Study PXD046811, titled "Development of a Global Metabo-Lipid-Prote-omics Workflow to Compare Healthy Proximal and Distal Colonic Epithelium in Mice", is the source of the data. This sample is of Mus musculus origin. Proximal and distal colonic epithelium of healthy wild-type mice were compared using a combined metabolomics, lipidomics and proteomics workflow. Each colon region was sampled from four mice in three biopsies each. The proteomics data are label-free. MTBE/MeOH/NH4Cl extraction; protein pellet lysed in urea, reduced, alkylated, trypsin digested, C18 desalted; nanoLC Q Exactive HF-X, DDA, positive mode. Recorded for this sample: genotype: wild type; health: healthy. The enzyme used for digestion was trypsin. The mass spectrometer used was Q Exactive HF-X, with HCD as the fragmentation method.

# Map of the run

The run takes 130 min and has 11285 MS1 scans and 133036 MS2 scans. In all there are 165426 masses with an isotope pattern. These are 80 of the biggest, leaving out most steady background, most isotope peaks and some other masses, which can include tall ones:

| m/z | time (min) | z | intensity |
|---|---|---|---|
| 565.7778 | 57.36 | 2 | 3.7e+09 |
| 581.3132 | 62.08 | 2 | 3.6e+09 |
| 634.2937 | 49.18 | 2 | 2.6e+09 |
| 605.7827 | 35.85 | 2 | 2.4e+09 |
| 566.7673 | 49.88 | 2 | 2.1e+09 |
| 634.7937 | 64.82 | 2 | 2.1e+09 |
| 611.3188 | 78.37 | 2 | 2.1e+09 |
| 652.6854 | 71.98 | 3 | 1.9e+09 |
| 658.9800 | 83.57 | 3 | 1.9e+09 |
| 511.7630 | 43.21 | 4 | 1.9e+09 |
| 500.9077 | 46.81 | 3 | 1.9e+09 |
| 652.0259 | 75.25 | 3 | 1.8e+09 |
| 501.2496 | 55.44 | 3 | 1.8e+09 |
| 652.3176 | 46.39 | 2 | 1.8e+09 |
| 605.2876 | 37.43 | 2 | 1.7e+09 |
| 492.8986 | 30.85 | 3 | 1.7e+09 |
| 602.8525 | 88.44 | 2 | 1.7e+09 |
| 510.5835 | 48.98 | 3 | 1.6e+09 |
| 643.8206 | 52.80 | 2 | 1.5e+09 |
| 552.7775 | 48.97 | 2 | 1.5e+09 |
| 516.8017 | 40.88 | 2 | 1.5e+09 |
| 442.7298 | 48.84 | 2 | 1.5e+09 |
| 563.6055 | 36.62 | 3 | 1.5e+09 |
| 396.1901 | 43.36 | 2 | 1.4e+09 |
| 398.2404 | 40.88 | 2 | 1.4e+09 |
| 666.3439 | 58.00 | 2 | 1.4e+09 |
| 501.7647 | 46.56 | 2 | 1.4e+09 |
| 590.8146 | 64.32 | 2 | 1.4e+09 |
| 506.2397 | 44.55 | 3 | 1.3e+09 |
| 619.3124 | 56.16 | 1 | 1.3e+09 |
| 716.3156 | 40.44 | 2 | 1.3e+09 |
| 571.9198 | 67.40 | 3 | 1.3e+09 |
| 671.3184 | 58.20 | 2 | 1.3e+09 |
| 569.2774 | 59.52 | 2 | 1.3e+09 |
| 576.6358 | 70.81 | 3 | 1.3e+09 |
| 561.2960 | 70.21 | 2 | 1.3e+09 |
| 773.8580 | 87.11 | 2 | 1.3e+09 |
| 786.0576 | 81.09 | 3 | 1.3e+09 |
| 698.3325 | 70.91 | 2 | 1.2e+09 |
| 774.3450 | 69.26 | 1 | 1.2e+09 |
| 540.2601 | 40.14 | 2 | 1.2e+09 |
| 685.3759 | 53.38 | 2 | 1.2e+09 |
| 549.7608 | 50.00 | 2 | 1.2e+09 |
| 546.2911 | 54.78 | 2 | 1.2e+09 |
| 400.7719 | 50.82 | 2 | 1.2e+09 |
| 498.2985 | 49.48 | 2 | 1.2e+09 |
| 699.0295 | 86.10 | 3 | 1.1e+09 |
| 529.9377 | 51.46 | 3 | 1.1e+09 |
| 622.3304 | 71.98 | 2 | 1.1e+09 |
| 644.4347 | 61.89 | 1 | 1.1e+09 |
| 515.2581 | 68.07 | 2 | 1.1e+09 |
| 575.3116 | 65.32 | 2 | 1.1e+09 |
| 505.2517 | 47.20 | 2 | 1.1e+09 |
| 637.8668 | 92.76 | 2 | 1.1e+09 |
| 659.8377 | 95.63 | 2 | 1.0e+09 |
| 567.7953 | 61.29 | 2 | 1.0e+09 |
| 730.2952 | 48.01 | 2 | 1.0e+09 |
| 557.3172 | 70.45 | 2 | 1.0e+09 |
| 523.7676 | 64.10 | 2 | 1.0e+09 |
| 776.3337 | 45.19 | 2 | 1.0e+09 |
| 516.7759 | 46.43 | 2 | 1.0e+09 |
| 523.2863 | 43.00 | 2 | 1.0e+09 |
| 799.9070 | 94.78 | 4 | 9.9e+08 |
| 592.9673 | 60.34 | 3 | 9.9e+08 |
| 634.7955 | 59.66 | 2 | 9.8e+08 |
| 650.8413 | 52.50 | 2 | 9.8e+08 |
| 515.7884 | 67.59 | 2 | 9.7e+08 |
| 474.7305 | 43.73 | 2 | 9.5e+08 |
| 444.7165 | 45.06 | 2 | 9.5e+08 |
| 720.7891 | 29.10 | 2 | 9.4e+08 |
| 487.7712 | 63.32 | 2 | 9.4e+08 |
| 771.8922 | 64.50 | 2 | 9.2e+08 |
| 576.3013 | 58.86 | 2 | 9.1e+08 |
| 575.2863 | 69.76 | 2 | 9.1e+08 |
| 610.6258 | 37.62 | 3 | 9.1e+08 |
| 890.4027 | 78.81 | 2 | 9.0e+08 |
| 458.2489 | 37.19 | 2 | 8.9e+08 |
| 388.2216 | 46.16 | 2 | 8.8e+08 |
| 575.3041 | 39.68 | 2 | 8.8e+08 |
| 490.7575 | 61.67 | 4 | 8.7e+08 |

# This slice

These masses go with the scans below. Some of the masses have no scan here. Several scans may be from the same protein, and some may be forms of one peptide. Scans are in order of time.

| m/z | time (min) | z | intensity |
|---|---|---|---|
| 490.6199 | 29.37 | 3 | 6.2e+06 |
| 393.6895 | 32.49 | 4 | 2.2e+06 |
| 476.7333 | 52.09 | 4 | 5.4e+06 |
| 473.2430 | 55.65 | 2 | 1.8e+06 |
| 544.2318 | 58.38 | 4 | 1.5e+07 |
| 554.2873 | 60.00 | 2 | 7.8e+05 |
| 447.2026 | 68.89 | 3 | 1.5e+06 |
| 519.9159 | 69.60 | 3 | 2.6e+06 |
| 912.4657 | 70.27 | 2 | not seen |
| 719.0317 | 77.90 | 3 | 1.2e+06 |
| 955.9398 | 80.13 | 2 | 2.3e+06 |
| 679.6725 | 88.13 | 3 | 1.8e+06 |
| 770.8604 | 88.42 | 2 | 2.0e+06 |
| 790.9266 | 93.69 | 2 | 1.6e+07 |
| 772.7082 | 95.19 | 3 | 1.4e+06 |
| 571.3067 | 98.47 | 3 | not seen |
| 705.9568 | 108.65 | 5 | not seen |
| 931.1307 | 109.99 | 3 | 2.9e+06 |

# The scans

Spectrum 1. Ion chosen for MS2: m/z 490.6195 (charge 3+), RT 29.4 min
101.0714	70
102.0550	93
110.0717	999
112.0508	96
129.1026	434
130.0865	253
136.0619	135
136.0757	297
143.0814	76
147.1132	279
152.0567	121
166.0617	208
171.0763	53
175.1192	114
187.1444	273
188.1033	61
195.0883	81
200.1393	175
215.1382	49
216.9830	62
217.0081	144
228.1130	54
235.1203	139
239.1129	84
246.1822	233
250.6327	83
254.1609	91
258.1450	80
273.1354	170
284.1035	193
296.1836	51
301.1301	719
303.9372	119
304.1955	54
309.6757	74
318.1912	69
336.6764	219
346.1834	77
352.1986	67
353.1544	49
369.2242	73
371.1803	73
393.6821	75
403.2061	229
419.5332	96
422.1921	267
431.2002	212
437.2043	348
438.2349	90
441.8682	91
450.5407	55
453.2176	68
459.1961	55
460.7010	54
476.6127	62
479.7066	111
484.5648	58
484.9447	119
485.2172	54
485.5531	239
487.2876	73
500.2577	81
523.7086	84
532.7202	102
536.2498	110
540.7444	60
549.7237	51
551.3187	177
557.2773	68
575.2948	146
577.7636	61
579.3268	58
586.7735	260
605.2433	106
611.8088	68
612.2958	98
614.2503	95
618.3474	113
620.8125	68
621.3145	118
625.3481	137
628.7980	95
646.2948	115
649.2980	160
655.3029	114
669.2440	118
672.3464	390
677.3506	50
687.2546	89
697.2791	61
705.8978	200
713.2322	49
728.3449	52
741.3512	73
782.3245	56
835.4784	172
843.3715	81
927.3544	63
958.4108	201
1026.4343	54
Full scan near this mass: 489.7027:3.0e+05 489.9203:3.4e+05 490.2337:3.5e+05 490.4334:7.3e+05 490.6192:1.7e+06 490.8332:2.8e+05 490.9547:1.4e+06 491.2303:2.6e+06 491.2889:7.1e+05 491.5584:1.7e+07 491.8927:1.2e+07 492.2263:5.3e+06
Interpreted peaks: 175.12: y1 +R, 369.22: y3 +PP, 625.35: y5 +QQ, 835.48: y7 +PI, 579.33: y10++ +PPQ, 254.16: b4++, 318.19: b5++ +Q, 487.29: b8++ +PIQ, 551.32: b9++ +Q, 352.20: y3-NH3, 296.18: b2-NH3, 618.35: b5-NH3, 309.68: b5-NH3++, 484.94: p-NH3+++, 101.07: imm. Q
Interpretation: RRPPQPIQQPPR
Estimated probability: 90%
Runners-up: n/a
Apparently also in the isolation window: VSTHDQELGHLNNHHNGGPGGGGR (5+), giving 346.18: y4, 403.21: y5, 500.26: y6, 557.28: y7, 728.34: y9

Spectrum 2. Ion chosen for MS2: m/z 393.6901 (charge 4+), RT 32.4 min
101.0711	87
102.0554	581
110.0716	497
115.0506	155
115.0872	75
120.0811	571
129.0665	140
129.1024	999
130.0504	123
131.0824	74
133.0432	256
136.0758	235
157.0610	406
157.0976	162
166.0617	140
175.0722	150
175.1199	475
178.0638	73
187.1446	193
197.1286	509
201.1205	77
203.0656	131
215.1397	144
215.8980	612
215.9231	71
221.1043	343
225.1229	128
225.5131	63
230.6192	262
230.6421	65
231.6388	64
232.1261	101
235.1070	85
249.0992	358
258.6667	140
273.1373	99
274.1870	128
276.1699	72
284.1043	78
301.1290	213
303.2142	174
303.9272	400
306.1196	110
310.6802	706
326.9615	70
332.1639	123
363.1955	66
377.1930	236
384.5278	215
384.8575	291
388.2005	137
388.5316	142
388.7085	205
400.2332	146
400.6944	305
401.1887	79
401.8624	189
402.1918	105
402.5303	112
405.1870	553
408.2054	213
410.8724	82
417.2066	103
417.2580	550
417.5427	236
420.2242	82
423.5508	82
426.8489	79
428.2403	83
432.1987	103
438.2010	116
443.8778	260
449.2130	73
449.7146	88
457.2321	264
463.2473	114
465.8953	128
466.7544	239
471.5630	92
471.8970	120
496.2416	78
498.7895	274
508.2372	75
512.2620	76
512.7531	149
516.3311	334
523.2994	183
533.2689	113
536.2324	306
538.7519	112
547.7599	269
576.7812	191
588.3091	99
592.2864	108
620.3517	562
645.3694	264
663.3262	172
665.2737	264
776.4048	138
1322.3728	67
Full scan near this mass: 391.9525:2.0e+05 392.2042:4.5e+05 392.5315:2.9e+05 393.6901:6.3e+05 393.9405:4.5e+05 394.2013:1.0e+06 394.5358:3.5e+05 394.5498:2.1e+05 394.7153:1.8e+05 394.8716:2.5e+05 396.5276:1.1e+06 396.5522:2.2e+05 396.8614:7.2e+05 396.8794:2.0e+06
Interpreted peaks: 175.12: y1 +R, 303.21: y2 +K, 463.25: y3 +C[Carbamidomethyl], 232.13: y3++, 592.29: y4 +E, 663.33: y5 +A, 332.16: y5++, 400.69: y6++ +H, 457.23: y7++ +I, 443.88: y10+++ +C[Carbamidomethyl]QQ, 512.26: y8-H2O++, 512.75: y8-NH3++, 576.78: y9-NH3++, 225.12: b2-H2O, 102.06: a1, 215.14: a2, 101.07: imm. Q, 110.07: imm. H, 133.04: imm. C(cam)
Interpretation: ELC[Carbamidomethyl]QQIHAEC[Carbamidomethyl]KR
Estimated probability: 98%
Runners-up: n/a

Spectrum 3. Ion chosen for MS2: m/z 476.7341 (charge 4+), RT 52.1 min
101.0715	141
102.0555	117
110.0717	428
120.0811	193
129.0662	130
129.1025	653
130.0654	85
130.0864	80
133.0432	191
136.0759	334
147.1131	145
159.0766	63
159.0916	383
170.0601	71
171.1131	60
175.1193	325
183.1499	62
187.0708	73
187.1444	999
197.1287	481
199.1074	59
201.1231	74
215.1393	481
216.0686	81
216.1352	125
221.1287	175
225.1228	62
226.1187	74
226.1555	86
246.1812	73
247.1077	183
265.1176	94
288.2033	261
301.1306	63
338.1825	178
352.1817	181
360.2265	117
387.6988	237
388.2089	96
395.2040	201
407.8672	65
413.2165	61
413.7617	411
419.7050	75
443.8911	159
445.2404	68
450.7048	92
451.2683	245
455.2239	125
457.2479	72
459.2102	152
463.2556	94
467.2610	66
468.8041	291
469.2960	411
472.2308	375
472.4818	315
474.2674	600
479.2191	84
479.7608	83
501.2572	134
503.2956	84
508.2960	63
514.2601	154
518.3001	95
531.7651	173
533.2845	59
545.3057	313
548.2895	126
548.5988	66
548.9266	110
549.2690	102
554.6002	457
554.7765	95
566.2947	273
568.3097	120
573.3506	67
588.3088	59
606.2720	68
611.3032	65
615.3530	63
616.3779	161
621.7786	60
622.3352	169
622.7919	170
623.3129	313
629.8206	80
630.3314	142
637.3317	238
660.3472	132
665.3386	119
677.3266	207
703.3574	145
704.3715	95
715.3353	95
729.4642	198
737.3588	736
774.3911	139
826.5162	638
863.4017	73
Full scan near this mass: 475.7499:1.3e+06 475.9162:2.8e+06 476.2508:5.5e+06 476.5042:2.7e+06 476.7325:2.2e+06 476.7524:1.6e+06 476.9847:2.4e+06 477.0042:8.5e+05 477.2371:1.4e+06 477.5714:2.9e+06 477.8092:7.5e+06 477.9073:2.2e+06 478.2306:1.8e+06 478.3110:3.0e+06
Interpreted peaks: 175.12: y1 +R, 338.18: y2 +Y, 451.27: y3 +I, 566.29: y4 +D, 637.33: y5 +A, 774.39: y6 +H, 387.70: y6++, 479.76: y8++ +AI, 548.29: y9++ +H, 629.82: y10++ +Y, 501.26: y12+++ +DK, 554.60: y13+++ +C[Carbamidomethyl], 549.27: y4-NH3, 225.12: b2-H2O, 102.06: a1, 215.14: a2, 472.23: p-H2O++++, 472.48: p-NH3++++, 110.07: imm. H, 133.04: imm. C(cam), 136.08: imm. Y
Interpretation: EIC[Carbamidomethyl]DKYHAIHADIYR
Estimated probability: 99%
Runners-up: n/a
Apparently also in the isolation window: TPQQLWYTHEK (3+), giving 147.11: y1, 199.11: b2, 413.22: y3, 455.22: b4, 514.26: y4, 568.31: b5, 677.33: y5, 863.40: y6

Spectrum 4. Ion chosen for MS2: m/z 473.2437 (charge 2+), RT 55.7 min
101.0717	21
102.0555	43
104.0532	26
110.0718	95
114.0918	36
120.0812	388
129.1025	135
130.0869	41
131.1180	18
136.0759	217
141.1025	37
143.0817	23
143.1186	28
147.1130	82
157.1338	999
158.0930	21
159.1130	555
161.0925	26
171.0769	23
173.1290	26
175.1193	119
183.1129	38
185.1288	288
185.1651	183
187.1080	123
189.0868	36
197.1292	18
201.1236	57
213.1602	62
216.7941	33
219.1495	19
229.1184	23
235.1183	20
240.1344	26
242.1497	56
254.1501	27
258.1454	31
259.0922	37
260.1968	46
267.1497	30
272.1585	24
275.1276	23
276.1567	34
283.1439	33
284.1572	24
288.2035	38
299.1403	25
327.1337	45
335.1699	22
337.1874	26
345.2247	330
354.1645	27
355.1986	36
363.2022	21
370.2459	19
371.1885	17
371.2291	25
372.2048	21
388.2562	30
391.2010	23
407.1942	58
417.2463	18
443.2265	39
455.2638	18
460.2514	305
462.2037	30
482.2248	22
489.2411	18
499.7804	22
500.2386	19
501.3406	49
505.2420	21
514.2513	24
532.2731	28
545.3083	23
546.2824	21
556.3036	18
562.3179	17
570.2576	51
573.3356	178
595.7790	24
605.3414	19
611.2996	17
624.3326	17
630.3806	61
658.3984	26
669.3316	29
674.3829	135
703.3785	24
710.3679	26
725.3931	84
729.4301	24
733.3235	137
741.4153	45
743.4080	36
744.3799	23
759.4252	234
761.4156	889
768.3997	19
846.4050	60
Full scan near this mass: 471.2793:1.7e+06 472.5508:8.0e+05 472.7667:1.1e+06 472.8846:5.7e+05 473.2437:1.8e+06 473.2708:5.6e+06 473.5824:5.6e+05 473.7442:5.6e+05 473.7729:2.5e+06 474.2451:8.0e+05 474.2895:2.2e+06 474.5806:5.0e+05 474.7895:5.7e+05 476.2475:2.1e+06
Interpreted peaks: 147.11: y1 +K, 276.16: y2 +E, 407.19: y3 +M, 570.26: y4 +Y, 733.32: y5 +Y, 846.41: y6 +L, 213.16: b2 +VL, 129.10: y1-H2O, 130.09: y1-NH3, 258.15: y2-H2O, 185.17: a2, 102.06: imm. E, 104.05: imm. M, 136.08: imm. Y
Interpretation: VLYYMEK
Estimated probability: 90%
Runners-up: n/a

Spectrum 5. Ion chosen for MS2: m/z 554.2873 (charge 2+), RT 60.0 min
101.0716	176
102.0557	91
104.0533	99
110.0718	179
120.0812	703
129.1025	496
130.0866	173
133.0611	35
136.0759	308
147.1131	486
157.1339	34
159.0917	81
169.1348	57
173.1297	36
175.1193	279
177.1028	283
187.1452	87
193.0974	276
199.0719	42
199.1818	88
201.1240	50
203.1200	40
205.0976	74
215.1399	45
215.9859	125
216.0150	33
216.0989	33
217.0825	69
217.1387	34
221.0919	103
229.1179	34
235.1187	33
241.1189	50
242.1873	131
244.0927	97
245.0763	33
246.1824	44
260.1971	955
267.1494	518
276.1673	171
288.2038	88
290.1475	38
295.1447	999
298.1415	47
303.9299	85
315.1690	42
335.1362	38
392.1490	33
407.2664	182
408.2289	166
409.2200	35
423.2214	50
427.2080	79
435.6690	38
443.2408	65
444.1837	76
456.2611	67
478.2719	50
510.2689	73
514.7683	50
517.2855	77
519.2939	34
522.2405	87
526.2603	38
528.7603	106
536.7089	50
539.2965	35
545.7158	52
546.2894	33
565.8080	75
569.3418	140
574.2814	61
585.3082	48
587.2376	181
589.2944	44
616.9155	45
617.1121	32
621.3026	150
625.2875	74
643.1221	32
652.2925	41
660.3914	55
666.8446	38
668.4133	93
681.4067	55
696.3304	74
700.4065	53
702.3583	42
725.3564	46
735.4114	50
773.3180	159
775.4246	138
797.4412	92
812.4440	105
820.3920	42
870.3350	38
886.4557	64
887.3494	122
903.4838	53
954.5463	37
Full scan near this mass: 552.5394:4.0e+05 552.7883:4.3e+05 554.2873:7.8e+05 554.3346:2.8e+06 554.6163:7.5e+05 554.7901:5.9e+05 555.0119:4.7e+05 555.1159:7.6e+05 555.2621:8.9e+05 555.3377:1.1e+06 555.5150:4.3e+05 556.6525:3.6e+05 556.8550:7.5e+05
Interpreted peaks: 147.11: y1 +K, 246.18: y2 +V, 660.39: y6, 775.42: y7 +D, 903.48: y8 +Q, 205.10: b2 +GF, 129.10: y1-H2O, 130.09: y1-NH3, 886.46: y8-NH3, 443.24: y8-H2O++, 177.10: a2, 101.07: imm. Q, 102.06: imm. E, 120.08: imm. F
Interpretation: GFQDSVEVVK
Estimated probability: 99%
Runners-up: n/a

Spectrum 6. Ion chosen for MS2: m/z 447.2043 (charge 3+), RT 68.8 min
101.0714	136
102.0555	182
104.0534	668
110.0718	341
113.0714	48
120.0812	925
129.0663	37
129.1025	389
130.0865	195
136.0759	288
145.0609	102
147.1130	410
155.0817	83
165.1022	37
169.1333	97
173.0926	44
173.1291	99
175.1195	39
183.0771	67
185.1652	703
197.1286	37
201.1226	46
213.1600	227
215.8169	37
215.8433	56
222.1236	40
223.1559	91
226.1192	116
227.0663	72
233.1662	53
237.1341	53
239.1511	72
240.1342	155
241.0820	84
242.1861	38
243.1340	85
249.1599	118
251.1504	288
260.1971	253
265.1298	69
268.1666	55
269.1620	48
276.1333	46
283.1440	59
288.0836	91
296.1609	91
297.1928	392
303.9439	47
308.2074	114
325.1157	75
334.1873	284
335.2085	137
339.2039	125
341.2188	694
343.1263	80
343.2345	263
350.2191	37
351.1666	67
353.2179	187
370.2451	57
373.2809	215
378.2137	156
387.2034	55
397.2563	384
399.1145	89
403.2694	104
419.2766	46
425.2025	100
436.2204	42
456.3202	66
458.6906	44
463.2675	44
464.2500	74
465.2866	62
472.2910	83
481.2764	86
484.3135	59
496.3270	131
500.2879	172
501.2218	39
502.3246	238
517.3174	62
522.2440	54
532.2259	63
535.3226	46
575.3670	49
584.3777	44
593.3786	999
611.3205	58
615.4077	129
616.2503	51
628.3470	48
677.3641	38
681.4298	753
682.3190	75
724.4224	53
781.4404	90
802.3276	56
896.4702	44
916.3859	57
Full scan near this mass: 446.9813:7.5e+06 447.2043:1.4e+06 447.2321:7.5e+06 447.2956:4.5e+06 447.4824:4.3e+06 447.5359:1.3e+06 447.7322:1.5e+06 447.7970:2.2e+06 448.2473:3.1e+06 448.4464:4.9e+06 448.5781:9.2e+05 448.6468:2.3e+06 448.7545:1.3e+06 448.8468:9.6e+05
Interpreted peaks: 147.11: y1 +K, 501.22: y4 +HC[Carbamidomethyl]G, 616.25: y5 +D, 802.33: y6 +W, 458.69: y7++ +N, 532.23: y8++ +F, 129.10: y1-H2O, 130.09: y1-NH3, 249.16: a2, 110.07: imm. H, 120.08: imm. F, 136.08: imm. Y
Interpretation: LYFNWDHC[Carbamidomethyl]GK
Estimated probability: 90%
Runners-up: n/a

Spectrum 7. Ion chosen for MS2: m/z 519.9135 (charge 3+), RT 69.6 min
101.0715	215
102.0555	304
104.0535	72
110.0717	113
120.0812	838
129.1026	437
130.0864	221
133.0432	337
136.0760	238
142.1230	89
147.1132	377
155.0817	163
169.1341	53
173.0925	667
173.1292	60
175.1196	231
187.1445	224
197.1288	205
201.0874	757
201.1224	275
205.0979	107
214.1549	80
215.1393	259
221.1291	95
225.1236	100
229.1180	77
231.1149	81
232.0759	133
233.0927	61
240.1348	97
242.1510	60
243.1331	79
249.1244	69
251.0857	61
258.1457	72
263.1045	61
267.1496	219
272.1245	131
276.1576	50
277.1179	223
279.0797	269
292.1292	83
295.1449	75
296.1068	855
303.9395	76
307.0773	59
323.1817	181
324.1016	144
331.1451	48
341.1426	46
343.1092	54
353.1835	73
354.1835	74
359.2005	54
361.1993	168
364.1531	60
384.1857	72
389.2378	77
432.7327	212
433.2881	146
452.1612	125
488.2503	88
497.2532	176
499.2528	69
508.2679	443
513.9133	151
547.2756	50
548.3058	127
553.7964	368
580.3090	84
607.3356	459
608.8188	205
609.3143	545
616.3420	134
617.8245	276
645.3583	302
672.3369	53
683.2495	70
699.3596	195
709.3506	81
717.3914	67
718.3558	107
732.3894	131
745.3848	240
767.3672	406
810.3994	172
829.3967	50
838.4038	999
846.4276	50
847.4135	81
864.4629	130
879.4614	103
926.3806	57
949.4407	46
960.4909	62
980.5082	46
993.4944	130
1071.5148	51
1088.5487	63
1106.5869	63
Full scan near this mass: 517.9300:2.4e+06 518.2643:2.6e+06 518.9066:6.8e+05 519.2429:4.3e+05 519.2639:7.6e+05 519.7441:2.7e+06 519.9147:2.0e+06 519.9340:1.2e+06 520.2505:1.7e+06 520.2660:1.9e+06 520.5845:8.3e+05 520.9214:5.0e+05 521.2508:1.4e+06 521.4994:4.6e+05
Interpreted peaks: 147.11: y1 +K, 276.16: y2 +E, 389.24: y3 +L, 717.39: y6 +GRD, 359.20: y6++, 864.46: y7 +F, 432.73: y7++, 993.49: y8 +E, 497.25: y8++, 1106.59: y9 +L, 553.80: y9++, 617.82: y10++ +Q, 699.36: y11++ +Y, 324.10: b2 +C[Carbamidomethyl]Y, 452.16: b3 +Q, 129.10: y1-H2O, 130.09: y1-NH3, 258.15: y2-H2O, 488.25: y8-H2O++, 608.82: y10-H2O++, 609.31: y10-NH3++, 133.04: a1, 296.11: a2, 513.91: p-H2O+++, 101.07: imm. Q, 102.06: imm. E, 120.08: imm. F, 136.08: imm. Y
Interpretation: C[Carbamidomethyl]YQLEFGRDLEK
Estimated probability: 90%
Runners-up: n/a
Apparently also in the isolation window: AEAC[Carbamidomethyl]VFWR (2+), giving 175.12: y1, 201.09: b2, 272.12: b3, 361.20: y2, 508.27: y3, 607.34: y4, 767.37: y5, 838.40: y6

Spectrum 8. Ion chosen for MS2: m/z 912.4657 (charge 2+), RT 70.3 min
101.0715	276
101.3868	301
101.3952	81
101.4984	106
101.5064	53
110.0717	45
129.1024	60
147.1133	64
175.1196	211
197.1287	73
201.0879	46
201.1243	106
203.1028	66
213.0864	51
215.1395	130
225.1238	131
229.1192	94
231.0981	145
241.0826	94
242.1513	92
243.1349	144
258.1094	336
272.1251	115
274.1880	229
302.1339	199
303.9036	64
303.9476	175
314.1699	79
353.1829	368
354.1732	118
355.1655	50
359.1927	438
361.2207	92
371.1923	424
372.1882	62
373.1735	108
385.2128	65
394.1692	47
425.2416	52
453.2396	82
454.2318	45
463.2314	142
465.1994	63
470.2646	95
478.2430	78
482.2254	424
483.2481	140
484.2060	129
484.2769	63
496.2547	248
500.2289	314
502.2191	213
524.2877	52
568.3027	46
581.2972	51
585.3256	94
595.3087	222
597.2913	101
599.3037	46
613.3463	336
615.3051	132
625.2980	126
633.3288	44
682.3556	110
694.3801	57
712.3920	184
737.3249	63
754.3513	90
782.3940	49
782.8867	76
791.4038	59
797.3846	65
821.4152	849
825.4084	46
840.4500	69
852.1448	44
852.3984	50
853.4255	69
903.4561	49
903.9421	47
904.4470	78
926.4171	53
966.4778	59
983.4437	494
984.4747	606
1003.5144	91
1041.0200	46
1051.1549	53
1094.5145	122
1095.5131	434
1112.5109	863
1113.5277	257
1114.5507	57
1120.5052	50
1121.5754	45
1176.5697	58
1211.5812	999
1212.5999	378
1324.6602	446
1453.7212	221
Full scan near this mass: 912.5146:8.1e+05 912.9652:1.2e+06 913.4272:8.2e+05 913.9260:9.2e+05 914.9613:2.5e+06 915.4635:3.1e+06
Interpreted peaks: 147.11: y1 +K, 359.19: y3 +PD, 496.25: y4 +H, 625.30: y5 +E, 821.42: y7 +PV, 984.47: y8 +Y, 1453.72: y12, 791.40: y13++ +Q, 243.13: b2 +EL, 371.19: b3 +Q, 500.23: b4 +E, 712.39: b6 +LV, 840.45: b7 +Q, 1003.51: b8 +Y, 129.10: y1-H2O, 478.24: y4-H2O, 966.48: y8-H2O, 1094.51: y9-H2O, 1095.51: y9-NH3, 782.39: y13-H2O++, 782.89: y13-NH3++, 225.12: b2-H2O, 353.18: b3-H2O, 482.23: b4-H2O, 595.31: b5-H2O, 694.38: b6-H2O, 215.14: a2, 903.46: p-H2O++, 903.94: p-NH3++, 463.23: internal PVEH, 470.26: internal QELV, 484.28: internal LQEL, 101.07: imm. Q, 110.07: imm. H, 904.45: p-NH3++ isotope
Interpretation: ELQELVQYPVEHPDK
Estimated probability: 99%
Runners-up: n/a
Apparently also in the isolation window: TEAAEIVEGEDSAYSVR (2+), giving 175.12: y1, 231.10: b2, 274.19: y2, 302.13: b3, 361.22: y3, 373.17: b4, 502.22: b5, 524.29: y4, 615.31: b6, 682.36: y6, 797.38: y7, 983.44: y9

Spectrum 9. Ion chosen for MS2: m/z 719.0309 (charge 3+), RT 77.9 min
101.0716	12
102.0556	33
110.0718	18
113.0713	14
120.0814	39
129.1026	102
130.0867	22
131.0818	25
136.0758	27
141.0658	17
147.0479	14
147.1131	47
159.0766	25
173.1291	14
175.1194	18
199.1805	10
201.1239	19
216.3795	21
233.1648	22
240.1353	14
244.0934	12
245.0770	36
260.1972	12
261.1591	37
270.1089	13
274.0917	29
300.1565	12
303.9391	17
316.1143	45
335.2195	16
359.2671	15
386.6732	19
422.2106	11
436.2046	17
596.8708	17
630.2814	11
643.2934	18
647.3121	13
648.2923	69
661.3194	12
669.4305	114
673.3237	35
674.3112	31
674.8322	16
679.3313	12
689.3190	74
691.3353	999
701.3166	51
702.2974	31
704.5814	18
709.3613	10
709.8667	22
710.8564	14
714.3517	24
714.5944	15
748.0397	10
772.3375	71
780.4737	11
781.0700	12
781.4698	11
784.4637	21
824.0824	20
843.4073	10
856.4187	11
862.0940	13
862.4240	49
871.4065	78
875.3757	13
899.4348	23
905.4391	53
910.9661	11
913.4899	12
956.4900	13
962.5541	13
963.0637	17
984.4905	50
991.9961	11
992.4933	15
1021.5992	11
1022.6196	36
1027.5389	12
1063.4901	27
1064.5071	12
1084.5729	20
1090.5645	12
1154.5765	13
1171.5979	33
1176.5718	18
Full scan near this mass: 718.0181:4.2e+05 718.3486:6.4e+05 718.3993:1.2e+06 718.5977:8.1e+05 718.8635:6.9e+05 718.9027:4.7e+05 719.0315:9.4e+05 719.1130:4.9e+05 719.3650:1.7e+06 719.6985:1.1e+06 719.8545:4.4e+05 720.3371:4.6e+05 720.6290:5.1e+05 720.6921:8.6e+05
Interpreted peaks: 147.11: y1 +K, 260.20: y2 +L, 359.27: y3 +V, 669.43: y7, 335.22: y7++, 784.46: y8 +D, 913.49: y9 +E, 1027.54: y10 +N, 1084.57: y11 +G, 1171.60: y12 +S, 643.29: b5, 772.34: b6 +E, 386.67: b6++, 871.41: b7 +V, 436.20: b7++, 984.49: b8 +I, 129.10: y1-H2O, 130.09: y1-NH3, 1154.58: y12-NH3, 843.41: a7, 956.49: a8, 101.07: imm. Q, 102.06: imm. E
Interpretation: DRWGQEVISGNEDPGGVVLK
Estimated probability: 99%
Runners-up: n/a

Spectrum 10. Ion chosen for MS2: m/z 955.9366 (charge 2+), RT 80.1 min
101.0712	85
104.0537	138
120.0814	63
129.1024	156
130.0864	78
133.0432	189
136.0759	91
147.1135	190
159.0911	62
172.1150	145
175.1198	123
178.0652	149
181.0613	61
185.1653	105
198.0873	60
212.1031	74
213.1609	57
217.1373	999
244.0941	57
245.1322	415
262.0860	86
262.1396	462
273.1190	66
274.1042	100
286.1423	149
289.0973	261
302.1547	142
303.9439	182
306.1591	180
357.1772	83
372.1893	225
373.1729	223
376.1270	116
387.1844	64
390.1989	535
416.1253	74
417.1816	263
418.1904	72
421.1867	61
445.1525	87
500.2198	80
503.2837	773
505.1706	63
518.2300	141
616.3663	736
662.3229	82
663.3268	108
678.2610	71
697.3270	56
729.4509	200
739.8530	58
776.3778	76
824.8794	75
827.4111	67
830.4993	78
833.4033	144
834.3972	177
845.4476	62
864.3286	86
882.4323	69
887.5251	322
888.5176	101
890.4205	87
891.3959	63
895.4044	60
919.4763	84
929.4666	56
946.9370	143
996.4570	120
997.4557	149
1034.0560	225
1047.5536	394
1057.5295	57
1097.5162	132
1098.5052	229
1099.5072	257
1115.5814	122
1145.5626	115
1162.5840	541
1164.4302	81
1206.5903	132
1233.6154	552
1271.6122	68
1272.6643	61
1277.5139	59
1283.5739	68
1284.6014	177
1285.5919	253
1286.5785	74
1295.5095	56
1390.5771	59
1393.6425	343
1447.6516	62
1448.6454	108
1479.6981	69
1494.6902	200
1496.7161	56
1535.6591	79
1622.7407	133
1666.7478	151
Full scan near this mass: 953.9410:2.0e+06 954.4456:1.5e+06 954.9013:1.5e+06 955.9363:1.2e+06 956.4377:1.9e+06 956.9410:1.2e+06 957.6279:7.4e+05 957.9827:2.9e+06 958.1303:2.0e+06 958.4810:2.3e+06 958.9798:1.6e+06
Interpreted peaks: 147.11: y1 +K, 262.14: y2 +D, 390.20: y3 +Q, 503.28: y4 +L, 616.37: y5 +L, 729.45: y6 +I, 830.50: y7 +T, 887.53: y8 +G, 1047.55: y9 +C[Carbamidomethyl], 1162.58: y10 +D, 1233.62: y11 +A, 1393.64: y12 +C[Carbamidomethyl], 697.33: y12++, 1494.69: y13 +T, 1666.75: y15 +GD, 890.42: y16++ +L, 245.13: b2 +ML, 302.15: b3 +G, 417.18: b4 +D, 518.23: b5 +T, 678.26: b6 +C[Carbamidomethyl], 864.33: b8 +AD, 1295.51: b12, 129.10: y1-H2O, 130.09: y1-NH3, 372.19: y3-H2O, 373.17: y3-NH3, 1145.56: y10-NH3, 824.88: y15-H2O++, 500.22: b5-H2O, 1390.58: b13-H2O, 217.14: a2, 946.94: p-H2O++, 244.09: internal QD, 262.09: internal TC[Carbamidomethyl], 274.10: internal GDT, 286.14: internal LGD, 357.18: internal LQD, 101.07: imm. Q, 104.05: imm. M, 133.04: imm. C(cam)
Interpretation: MLGDTC[Carbamidomethyl]ADC[Carbamidomethyl]GTILLQDK
Estimated probability: 99%
Runners-up: n/a

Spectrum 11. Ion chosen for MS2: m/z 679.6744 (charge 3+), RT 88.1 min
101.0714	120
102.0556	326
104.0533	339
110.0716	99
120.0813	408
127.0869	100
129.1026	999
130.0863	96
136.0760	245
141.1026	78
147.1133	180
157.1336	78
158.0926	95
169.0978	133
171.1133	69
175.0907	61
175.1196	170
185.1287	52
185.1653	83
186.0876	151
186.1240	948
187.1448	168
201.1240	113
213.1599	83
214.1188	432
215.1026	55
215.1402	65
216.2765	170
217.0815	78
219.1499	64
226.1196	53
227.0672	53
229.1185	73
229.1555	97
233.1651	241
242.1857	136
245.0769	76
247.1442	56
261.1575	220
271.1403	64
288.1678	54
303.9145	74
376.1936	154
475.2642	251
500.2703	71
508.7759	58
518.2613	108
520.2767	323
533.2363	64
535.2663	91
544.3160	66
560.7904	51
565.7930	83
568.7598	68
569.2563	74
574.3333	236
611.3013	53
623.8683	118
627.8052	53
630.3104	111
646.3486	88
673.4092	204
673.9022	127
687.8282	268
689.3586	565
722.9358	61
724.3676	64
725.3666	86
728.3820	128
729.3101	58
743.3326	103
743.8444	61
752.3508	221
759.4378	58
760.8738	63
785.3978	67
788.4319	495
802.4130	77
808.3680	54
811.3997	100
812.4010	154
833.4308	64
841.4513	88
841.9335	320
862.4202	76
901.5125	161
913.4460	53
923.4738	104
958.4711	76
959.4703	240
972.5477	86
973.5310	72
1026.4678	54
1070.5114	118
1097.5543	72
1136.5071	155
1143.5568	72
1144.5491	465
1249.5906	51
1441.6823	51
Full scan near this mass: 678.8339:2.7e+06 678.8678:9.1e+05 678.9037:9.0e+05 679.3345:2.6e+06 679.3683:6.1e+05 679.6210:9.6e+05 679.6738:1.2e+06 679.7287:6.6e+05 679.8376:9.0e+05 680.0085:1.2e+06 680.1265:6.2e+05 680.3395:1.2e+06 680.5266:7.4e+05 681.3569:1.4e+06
Interpreted peaks: 175.12: y1 +R, 376.19: y3 +SN, 475.26: y4 +V, 574.33: y5 +V, 689.36: y6 +D, 788.43: y7 +V, 901.51: y8 +I, 972.55: y9 +A, 535.27: b5, 808.37: b8 +GTD, 533.24: b10++ +EQ, 1136.51: b11 +A, 568.76: b11++, 1249.59: b12 +I, 158.09: y1-NH3, 175.09: a2, 101.07: imm. Q, 102.06: imm. E, 104.05: imm. M, 120.08: imm. F, 569.26: b11++ isotope
Interpretation: AMKGFGTDEQAIVDVVSNR
Estimated probability: 99%
Runners-up: n/a
Apparently also in the isolation window: NVGQFSGFPFEK (2+), giving 147.11: y1, 214.12: b2, 271.14: b3, 520.28: y4, 724.37: y6, 811.40: y7, 958.47: y8, 1143.56: y10

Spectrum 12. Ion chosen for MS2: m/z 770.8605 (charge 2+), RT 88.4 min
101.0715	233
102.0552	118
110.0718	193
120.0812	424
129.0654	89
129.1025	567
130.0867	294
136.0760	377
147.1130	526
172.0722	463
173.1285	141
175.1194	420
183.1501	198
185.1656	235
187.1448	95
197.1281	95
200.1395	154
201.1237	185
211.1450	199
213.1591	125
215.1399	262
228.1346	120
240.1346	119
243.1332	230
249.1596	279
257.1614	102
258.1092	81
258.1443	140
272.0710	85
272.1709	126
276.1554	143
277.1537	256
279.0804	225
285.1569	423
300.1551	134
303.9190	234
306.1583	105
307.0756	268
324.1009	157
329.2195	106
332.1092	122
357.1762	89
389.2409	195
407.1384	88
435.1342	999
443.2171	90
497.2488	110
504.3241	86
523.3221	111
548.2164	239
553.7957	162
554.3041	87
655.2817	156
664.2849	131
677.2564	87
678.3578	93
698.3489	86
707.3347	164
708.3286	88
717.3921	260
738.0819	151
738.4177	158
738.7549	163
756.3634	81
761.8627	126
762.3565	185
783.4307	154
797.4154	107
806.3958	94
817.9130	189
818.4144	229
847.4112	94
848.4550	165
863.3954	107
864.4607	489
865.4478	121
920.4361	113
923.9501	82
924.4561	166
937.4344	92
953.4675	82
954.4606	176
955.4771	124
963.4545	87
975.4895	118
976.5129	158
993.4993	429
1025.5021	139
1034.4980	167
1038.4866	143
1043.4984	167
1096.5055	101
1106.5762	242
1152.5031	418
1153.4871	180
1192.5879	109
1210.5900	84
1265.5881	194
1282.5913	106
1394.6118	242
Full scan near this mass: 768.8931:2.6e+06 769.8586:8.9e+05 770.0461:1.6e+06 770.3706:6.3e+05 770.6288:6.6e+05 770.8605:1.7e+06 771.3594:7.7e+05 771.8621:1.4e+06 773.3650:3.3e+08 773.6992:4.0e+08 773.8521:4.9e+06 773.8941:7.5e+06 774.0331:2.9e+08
Compared with scan 7, the neutral mass is about 17.01 Da lighter. The peaks in common include scan 7's y2, y3, y6, y7, y8, y8++, y9 and y9++.
Interpreted peaks: 147.11: y1 +K, 276.16: y2 +E, 389.24: y3 +L, 717.39: y6 +GRD, 864.46: y7 +F, 993.50: y8 +E, 497.25: y8++, 1106.58: y9 +L, 553.80: y9++, 307.08: b2 +C[Pyro-carbamidomethyl]Y, 435.13: b3 +Q, 548.22: b4 +L, 677.26: b5 +E, 1394.61: b11, 129.10: y1-H2O, 130.09: y1-NH3, 258.14: y2-H2O, 975.49: y8-H2O, 279.08: a2, 407.14: a3, 761.86: p-H2O++, 762.36: p-NH3++, 101.07: imm. Q, 102.06: imm. E, 120.08: imm. F, 136.08: imm. Y
Interpretation: C[Pyro-carbamidomethyl]YQLEFGRDLEK
Estimated probability: 75%
Runners-up: something else 25%

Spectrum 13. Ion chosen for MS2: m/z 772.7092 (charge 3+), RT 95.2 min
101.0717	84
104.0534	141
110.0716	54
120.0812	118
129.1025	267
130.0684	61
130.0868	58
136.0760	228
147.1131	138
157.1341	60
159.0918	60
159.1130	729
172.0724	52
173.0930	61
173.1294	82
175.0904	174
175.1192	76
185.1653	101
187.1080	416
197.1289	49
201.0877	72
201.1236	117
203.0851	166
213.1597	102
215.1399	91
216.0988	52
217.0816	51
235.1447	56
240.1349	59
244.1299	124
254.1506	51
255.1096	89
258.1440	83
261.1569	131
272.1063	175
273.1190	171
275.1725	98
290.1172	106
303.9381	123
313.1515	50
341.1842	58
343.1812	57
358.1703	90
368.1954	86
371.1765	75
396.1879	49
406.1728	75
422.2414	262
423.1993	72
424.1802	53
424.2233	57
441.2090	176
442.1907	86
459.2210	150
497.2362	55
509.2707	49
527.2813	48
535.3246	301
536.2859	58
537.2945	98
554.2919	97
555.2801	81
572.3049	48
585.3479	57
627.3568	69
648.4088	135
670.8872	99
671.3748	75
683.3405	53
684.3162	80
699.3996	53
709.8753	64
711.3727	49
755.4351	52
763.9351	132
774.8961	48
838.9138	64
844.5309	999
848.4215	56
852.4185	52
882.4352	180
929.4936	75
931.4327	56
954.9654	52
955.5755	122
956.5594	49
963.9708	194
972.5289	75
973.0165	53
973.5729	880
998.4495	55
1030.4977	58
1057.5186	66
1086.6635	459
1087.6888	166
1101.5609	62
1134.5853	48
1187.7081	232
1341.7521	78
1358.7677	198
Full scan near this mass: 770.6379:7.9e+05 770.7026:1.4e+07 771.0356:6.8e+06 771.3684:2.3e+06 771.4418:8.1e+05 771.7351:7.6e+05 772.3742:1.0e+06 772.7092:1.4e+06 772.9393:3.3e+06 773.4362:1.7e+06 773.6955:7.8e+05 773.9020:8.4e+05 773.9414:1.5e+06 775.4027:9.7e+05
Interpreted peaks: 147.11: y1 +K, 261.16: y2 +N, 424.22: y3 +Y, 537.29: y4 +L, 1134.59: y9, 709.88: y12++ +GNI, 838.91: y14++ +EE, 882.44: y15++ +S, 963.97: y16++ +Y, 203.09: b2 +MA, 290.12: b3 +S, 129.10: y1-H2O, 130.09: y1-NH3, 244.13: y2-NH3, 954.97: y16-H2O++, 272.11: b3-H2O, 371.18: b4-H2O, 175.09: a2, 104.05: imm. M, 110.07: imm. H, 120.08: imm. F, 136.08: imm. Y
Interpretation: MASVYSEEGNIEHAFILYNK at M+1
Estimated probability: 99%
Runners-up: n/a

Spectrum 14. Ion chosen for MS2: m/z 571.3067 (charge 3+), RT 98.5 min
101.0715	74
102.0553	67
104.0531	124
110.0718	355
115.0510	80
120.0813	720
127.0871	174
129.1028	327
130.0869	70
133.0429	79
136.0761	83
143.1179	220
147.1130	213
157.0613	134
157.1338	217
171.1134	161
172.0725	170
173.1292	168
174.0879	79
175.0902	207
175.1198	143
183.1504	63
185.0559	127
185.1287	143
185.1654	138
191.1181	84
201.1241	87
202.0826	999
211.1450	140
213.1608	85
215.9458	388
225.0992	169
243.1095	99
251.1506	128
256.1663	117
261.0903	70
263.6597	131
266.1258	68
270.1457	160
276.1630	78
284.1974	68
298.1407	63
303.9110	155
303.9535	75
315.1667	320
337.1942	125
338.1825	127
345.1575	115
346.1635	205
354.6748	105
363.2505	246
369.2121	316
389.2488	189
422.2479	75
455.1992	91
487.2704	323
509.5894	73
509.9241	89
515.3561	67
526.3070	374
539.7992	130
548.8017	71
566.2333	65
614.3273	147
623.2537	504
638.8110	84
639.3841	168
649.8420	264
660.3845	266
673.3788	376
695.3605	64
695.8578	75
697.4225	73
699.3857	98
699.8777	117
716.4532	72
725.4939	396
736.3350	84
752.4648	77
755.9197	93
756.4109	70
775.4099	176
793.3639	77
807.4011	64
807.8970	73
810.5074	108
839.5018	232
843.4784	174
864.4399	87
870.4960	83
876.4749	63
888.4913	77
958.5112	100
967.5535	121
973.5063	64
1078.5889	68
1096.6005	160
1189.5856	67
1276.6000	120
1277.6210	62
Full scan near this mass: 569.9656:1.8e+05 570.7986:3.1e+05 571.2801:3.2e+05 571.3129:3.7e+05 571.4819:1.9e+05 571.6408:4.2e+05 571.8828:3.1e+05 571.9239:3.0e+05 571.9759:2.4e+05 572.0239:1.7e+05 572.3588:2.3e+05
Interpreted peaks: 147.11: y1 +K, 526.31: y4 +HLE, 639.38: y5 +L, 752.46: y6 +I, 839.50: y7 +S, 967.55: y8 +Q, 1096.60: y9 +E, 548.80: y9++, 614.33: y10++ +M, 649.84: y11++ +A, 699.39: y12++ +V, 755.92: y13++ +L, 202.08: b2 +SN, 315.17: b3 +L, 129.10: y1-H2O, 130.09: y1-NH3, 1078.59: y9-H2O, 539.80: y9-H2O++, 185.06: b2-NH3, 298.14: b3-NH3, 174.09: a2, 284.20: internal LVA, 101.07: imm. Q, 102.06: imm. E, 104.05: imm. M, 110.07: imm. H
Interpretation: SNLVAMEQSILHLEK
Estimated probability: 99%
Runners-up: n/a

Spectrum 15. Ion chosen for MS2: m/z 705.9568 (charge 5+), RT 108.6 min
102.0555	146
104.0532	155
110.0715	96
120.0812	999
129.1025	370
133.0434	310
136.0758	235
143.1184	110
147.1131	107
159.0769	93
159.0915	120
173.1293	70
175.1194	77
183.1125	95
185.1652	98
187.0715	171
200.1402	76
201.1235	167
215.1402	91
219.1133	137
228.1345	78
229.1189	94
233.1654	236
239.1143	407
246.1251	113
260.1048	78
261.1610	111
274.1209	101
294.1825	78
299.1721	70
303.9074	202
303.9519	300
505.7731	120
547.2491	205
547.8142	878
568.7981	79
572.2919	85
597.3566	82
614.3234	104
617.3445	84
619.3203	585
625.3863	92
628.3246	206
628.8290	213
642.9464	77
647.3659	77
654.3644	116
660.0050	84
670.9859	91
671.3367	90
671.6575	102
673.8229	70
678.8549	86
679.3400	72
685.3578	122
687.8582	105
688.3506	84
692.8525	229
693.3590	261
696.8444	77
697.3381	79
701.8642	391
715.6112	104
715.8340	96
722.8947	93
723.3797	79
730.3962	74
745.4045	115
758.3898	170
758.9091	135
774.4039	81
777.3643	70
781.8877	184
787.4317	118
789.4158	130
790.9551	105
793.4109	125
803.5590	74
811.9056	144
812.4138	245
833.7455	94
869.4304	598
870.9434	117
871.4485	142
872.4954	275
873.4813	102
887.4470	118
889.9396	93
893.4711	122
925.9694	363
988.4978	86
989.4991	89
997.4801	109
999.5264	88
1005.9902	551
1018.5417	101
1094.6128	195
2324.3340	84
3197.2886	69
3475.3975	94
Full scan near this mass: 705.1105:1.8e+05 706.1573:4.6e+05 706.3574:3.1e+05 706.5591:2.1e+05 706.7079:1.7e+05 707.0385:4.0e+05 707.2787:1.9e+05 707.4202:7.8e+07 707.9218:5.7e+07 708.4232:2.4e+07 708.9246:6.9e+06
Interpreted peaks: 147.11: y1 +K, 294.18: y2 +F, 679.34: y5 +EQQ, 617.34: y10++, 811.91: y13++ +C[Carbamidomethyl]QT, 869.43: y14++ +D, 925.97: y15++ +L, 1005.99: y16++ +C[Carbamidomethyl], 670.99: y16+++, 239.11: b2 +TH, 572.29: b5 +PVH, 505.77: b9++, 628.32: b12++ +SGT, 701.86: b13++ +F, 758.39: b14++ +L, 129.10: y1-H2O, 722.89: y12-H2O++, 723.38: y12-NH3++, 997.48: y16-NH3++, 893.47: b8-H2O, 568.80: b11-H2O++, 619.32: b12-H2O++, 692.85: b13-H2O++, 102.06: imm. E, 110.07: imm. H, 120.08: imm. F, 133.04: imm. C(cam), 628.83: b12++ isotope, 693.36: b13-H2O++ isotope, 812.41: y13++ isotope
Interpretation: THPVHPELVSGTFLC[Carbamidomethyl]LDC[Carbamidomethyl]QTVIKDVEQQFK
Estimated probability: 90%
Runners-up: n/a

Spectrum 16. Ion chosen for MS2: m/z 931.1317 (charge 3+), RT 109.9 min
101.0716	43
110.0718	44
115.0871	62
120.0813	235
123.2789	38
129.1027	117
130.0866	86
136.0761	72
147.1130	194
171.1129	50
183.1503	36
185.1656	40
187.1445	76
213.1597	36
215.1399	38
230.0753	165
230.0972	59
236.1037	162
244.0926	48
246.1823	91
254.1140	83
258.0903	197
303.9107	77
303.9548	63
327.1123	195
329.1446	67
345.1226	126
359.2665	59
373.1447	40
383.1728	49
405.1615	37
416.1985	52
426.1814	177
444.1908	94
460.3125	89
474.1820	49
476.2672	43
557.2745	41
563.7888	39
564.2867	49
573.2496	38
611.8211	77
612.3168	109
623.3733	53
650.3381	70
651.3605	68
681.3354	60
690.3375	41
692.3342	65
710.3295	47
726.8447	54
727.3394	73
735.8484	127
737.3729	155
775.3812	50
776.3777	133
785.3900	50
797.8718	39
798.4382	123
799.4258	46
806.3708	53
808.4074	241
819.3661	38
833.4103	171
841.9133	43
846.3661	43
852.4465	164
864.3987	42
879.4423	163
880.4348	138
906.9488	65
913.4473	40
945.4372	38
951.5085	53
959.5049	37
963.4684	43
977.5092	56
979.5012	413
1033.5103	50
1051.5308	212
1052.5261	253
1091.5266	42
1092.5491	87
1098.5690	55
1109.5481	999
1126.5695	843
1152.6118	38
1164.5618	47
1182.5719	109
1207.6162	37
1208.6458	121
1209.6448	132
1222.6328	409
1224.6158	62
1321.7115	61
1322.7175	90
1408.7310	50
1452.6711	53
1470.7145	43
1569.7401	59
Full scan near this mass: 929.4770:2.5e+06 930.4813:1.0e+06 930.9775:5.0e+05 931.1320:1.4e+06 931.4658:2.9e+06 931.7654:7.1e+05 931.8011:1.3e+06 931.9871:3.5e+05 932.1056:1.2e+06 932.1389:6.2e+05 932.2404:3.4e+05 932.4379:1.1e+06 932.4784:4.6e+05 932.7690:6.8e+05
Interpreted peaks: 147.11: y1 +K, 246.18: y2 +V, 359.27: y3 +L, 460.31: y4 +T, 623.37: y5 +Y, 852.45: y7 +DN, 1052.53: y9 +AE, 1109.55: y10 +G, 1222.63: y11 +L, 611.82: y11++, 1321.71: y12 +V, 1408.73: y13 +S, 833.41: y15++ +PC[Carbamidomethyl], 906.95: y16++ +F, 230.08: b2 +DN, 329.14: b3 +V, 710.33: b6 +PFH, 880.43: b8 +GL, 979.50: b9 +V, 1126.57: b10 +F, 563.79: b10++, 612.32: b11++ +P, 692.33: b12++ +C[Carbamidomethyl], 735.85: b13++ +S, 1569.74: b14 +V, 785.39: b14++, 841.91: b15++ +L, 129.10: y1-H2O, 130.09: y1-NH3, 963.47: y8-H2O, 1091.53: y10-H2O, 1452.67: b13-H2O, 726.84: b13-H2O++, 727.34: b13-NH3++, 776.38: b14-H2O++, 951.51: a9, 1098.57: a10, 171.11: internal GL, 185.17: internal LV-CO, 187.14: internal TL-CO, 213.16: internal LV, 215.14: internal TL, 230.10: internal PC[Carbamidomethyl]-CO, 258.09: internal PC[Carbamidomethyl], 327.11: internal PC[Carbamidomethyl]S-H2O, 345.12: internal PC[Carbamidomethyl]S, 405.16: internal FPC[Carbamidomethyl], 444.19: internal PC[Carbamidomethyl]SV, 557.27: internal PC[Carbamidomethyl]SVL, 651.36: internal PFHGLV, 110.07: imm. H, 120.08: imm. F, 136.08: imm. Y, 564.29: b10++ isotope, 1322.72: y12 isotope
Interpretation: DNVPFHGLVFPC[Carbamidomethyl]SVLGAEDNYTLVK
Estimated probability: 99%
Runners-up: n/a
Apparently also in the isolation window: EKLC[Carbamidomethyl]YVALDFENEMATAASSSSLEK (3+), giving 650.34: y6, 737.37: y7, 808.41: y8, 879.44: y9, 977.51: b8, 1051.53: y11, 1182.57: y12

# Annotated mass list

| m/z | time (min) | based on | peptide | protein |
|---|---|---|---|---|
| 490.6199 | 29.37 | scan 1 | RRPPQPIQQPPR | Adam10 |
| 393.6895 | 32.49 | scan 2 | ELC[Carbamidomethyl]QQIHAEC[Carbamidomethyl]KR | Ddx42 |
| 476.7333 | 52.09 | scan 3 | EIC[Carbamidomethyl]DKYHAIHADIYR | Mars1 |
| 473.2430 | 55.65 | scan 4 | VLYYMEK | Lsr |
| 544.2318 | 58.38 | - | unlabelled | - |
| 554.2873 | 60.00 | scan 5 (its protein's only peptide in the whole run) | GFQDSVEVVK | Kct2 (or a close relative) (rests on one peptide) |
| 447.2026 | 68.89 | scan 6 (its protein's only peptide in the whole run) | LYFNWDHC[Carbamidomethyl]GK | Folr2 (rests on one peptide) |
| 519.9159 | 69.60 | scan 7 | C[Carbamidomethyl]YQLEFGRDLEK | Anxa7 |
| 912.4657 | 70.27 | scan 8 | ELQELVQYPVEHPDK | Vcp |
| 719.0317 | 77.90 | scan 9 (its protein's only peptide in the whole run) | DRWGQEVISGNEDPGGVVLK | Ddr1 (rests on one peptide) |
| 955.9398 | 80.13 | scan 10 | MLGDTC[Carbamidomethyl]ADC[Carbamidomethyl]GTILLQDK | Znrd2 |
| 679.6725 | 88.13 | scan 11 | AMKGFGTDEQAIVDVVSNR | Anxa7 |
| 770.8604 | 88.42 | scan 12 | C[Pyro-carbamidomethyl]YQLEFGRDLEK (uncertain) | Anxa7, if the peptide is right |
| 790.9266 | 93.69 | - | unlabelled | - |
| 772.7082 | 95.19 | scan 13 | MASVYSEEGNIEHAFILYNK at M+1 | Stambp |
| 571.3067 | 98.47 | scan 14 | SNLVAMEQSILHLEK | Diaph2 |
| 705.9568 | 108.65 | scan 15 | THPVHPELVSGTFLC[Carbamidomethyl]LDC[Carbamidomethyl]QTVIKDVEQQFK | Mcm6 |
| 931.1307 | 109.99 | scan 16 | DNVPFHGLVFPC[Carbamidomethyl]SVLGAEDNYTLVK | Mars1 |

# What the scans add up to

- Scans 3 and 16: 2 peptides of Methionine--tRNA ligase, cytoplasmic (Mars1, Q68FL6). These scans cover residues 333-347 and 557-581 of its 902 residues.
- Scans 7 and 11: 2 peptides of Annexin A7 (Anxa7, Q07076). These scans cover residues 172-190 and 273-284 of its 463 residues. Scan 12 may belong here too.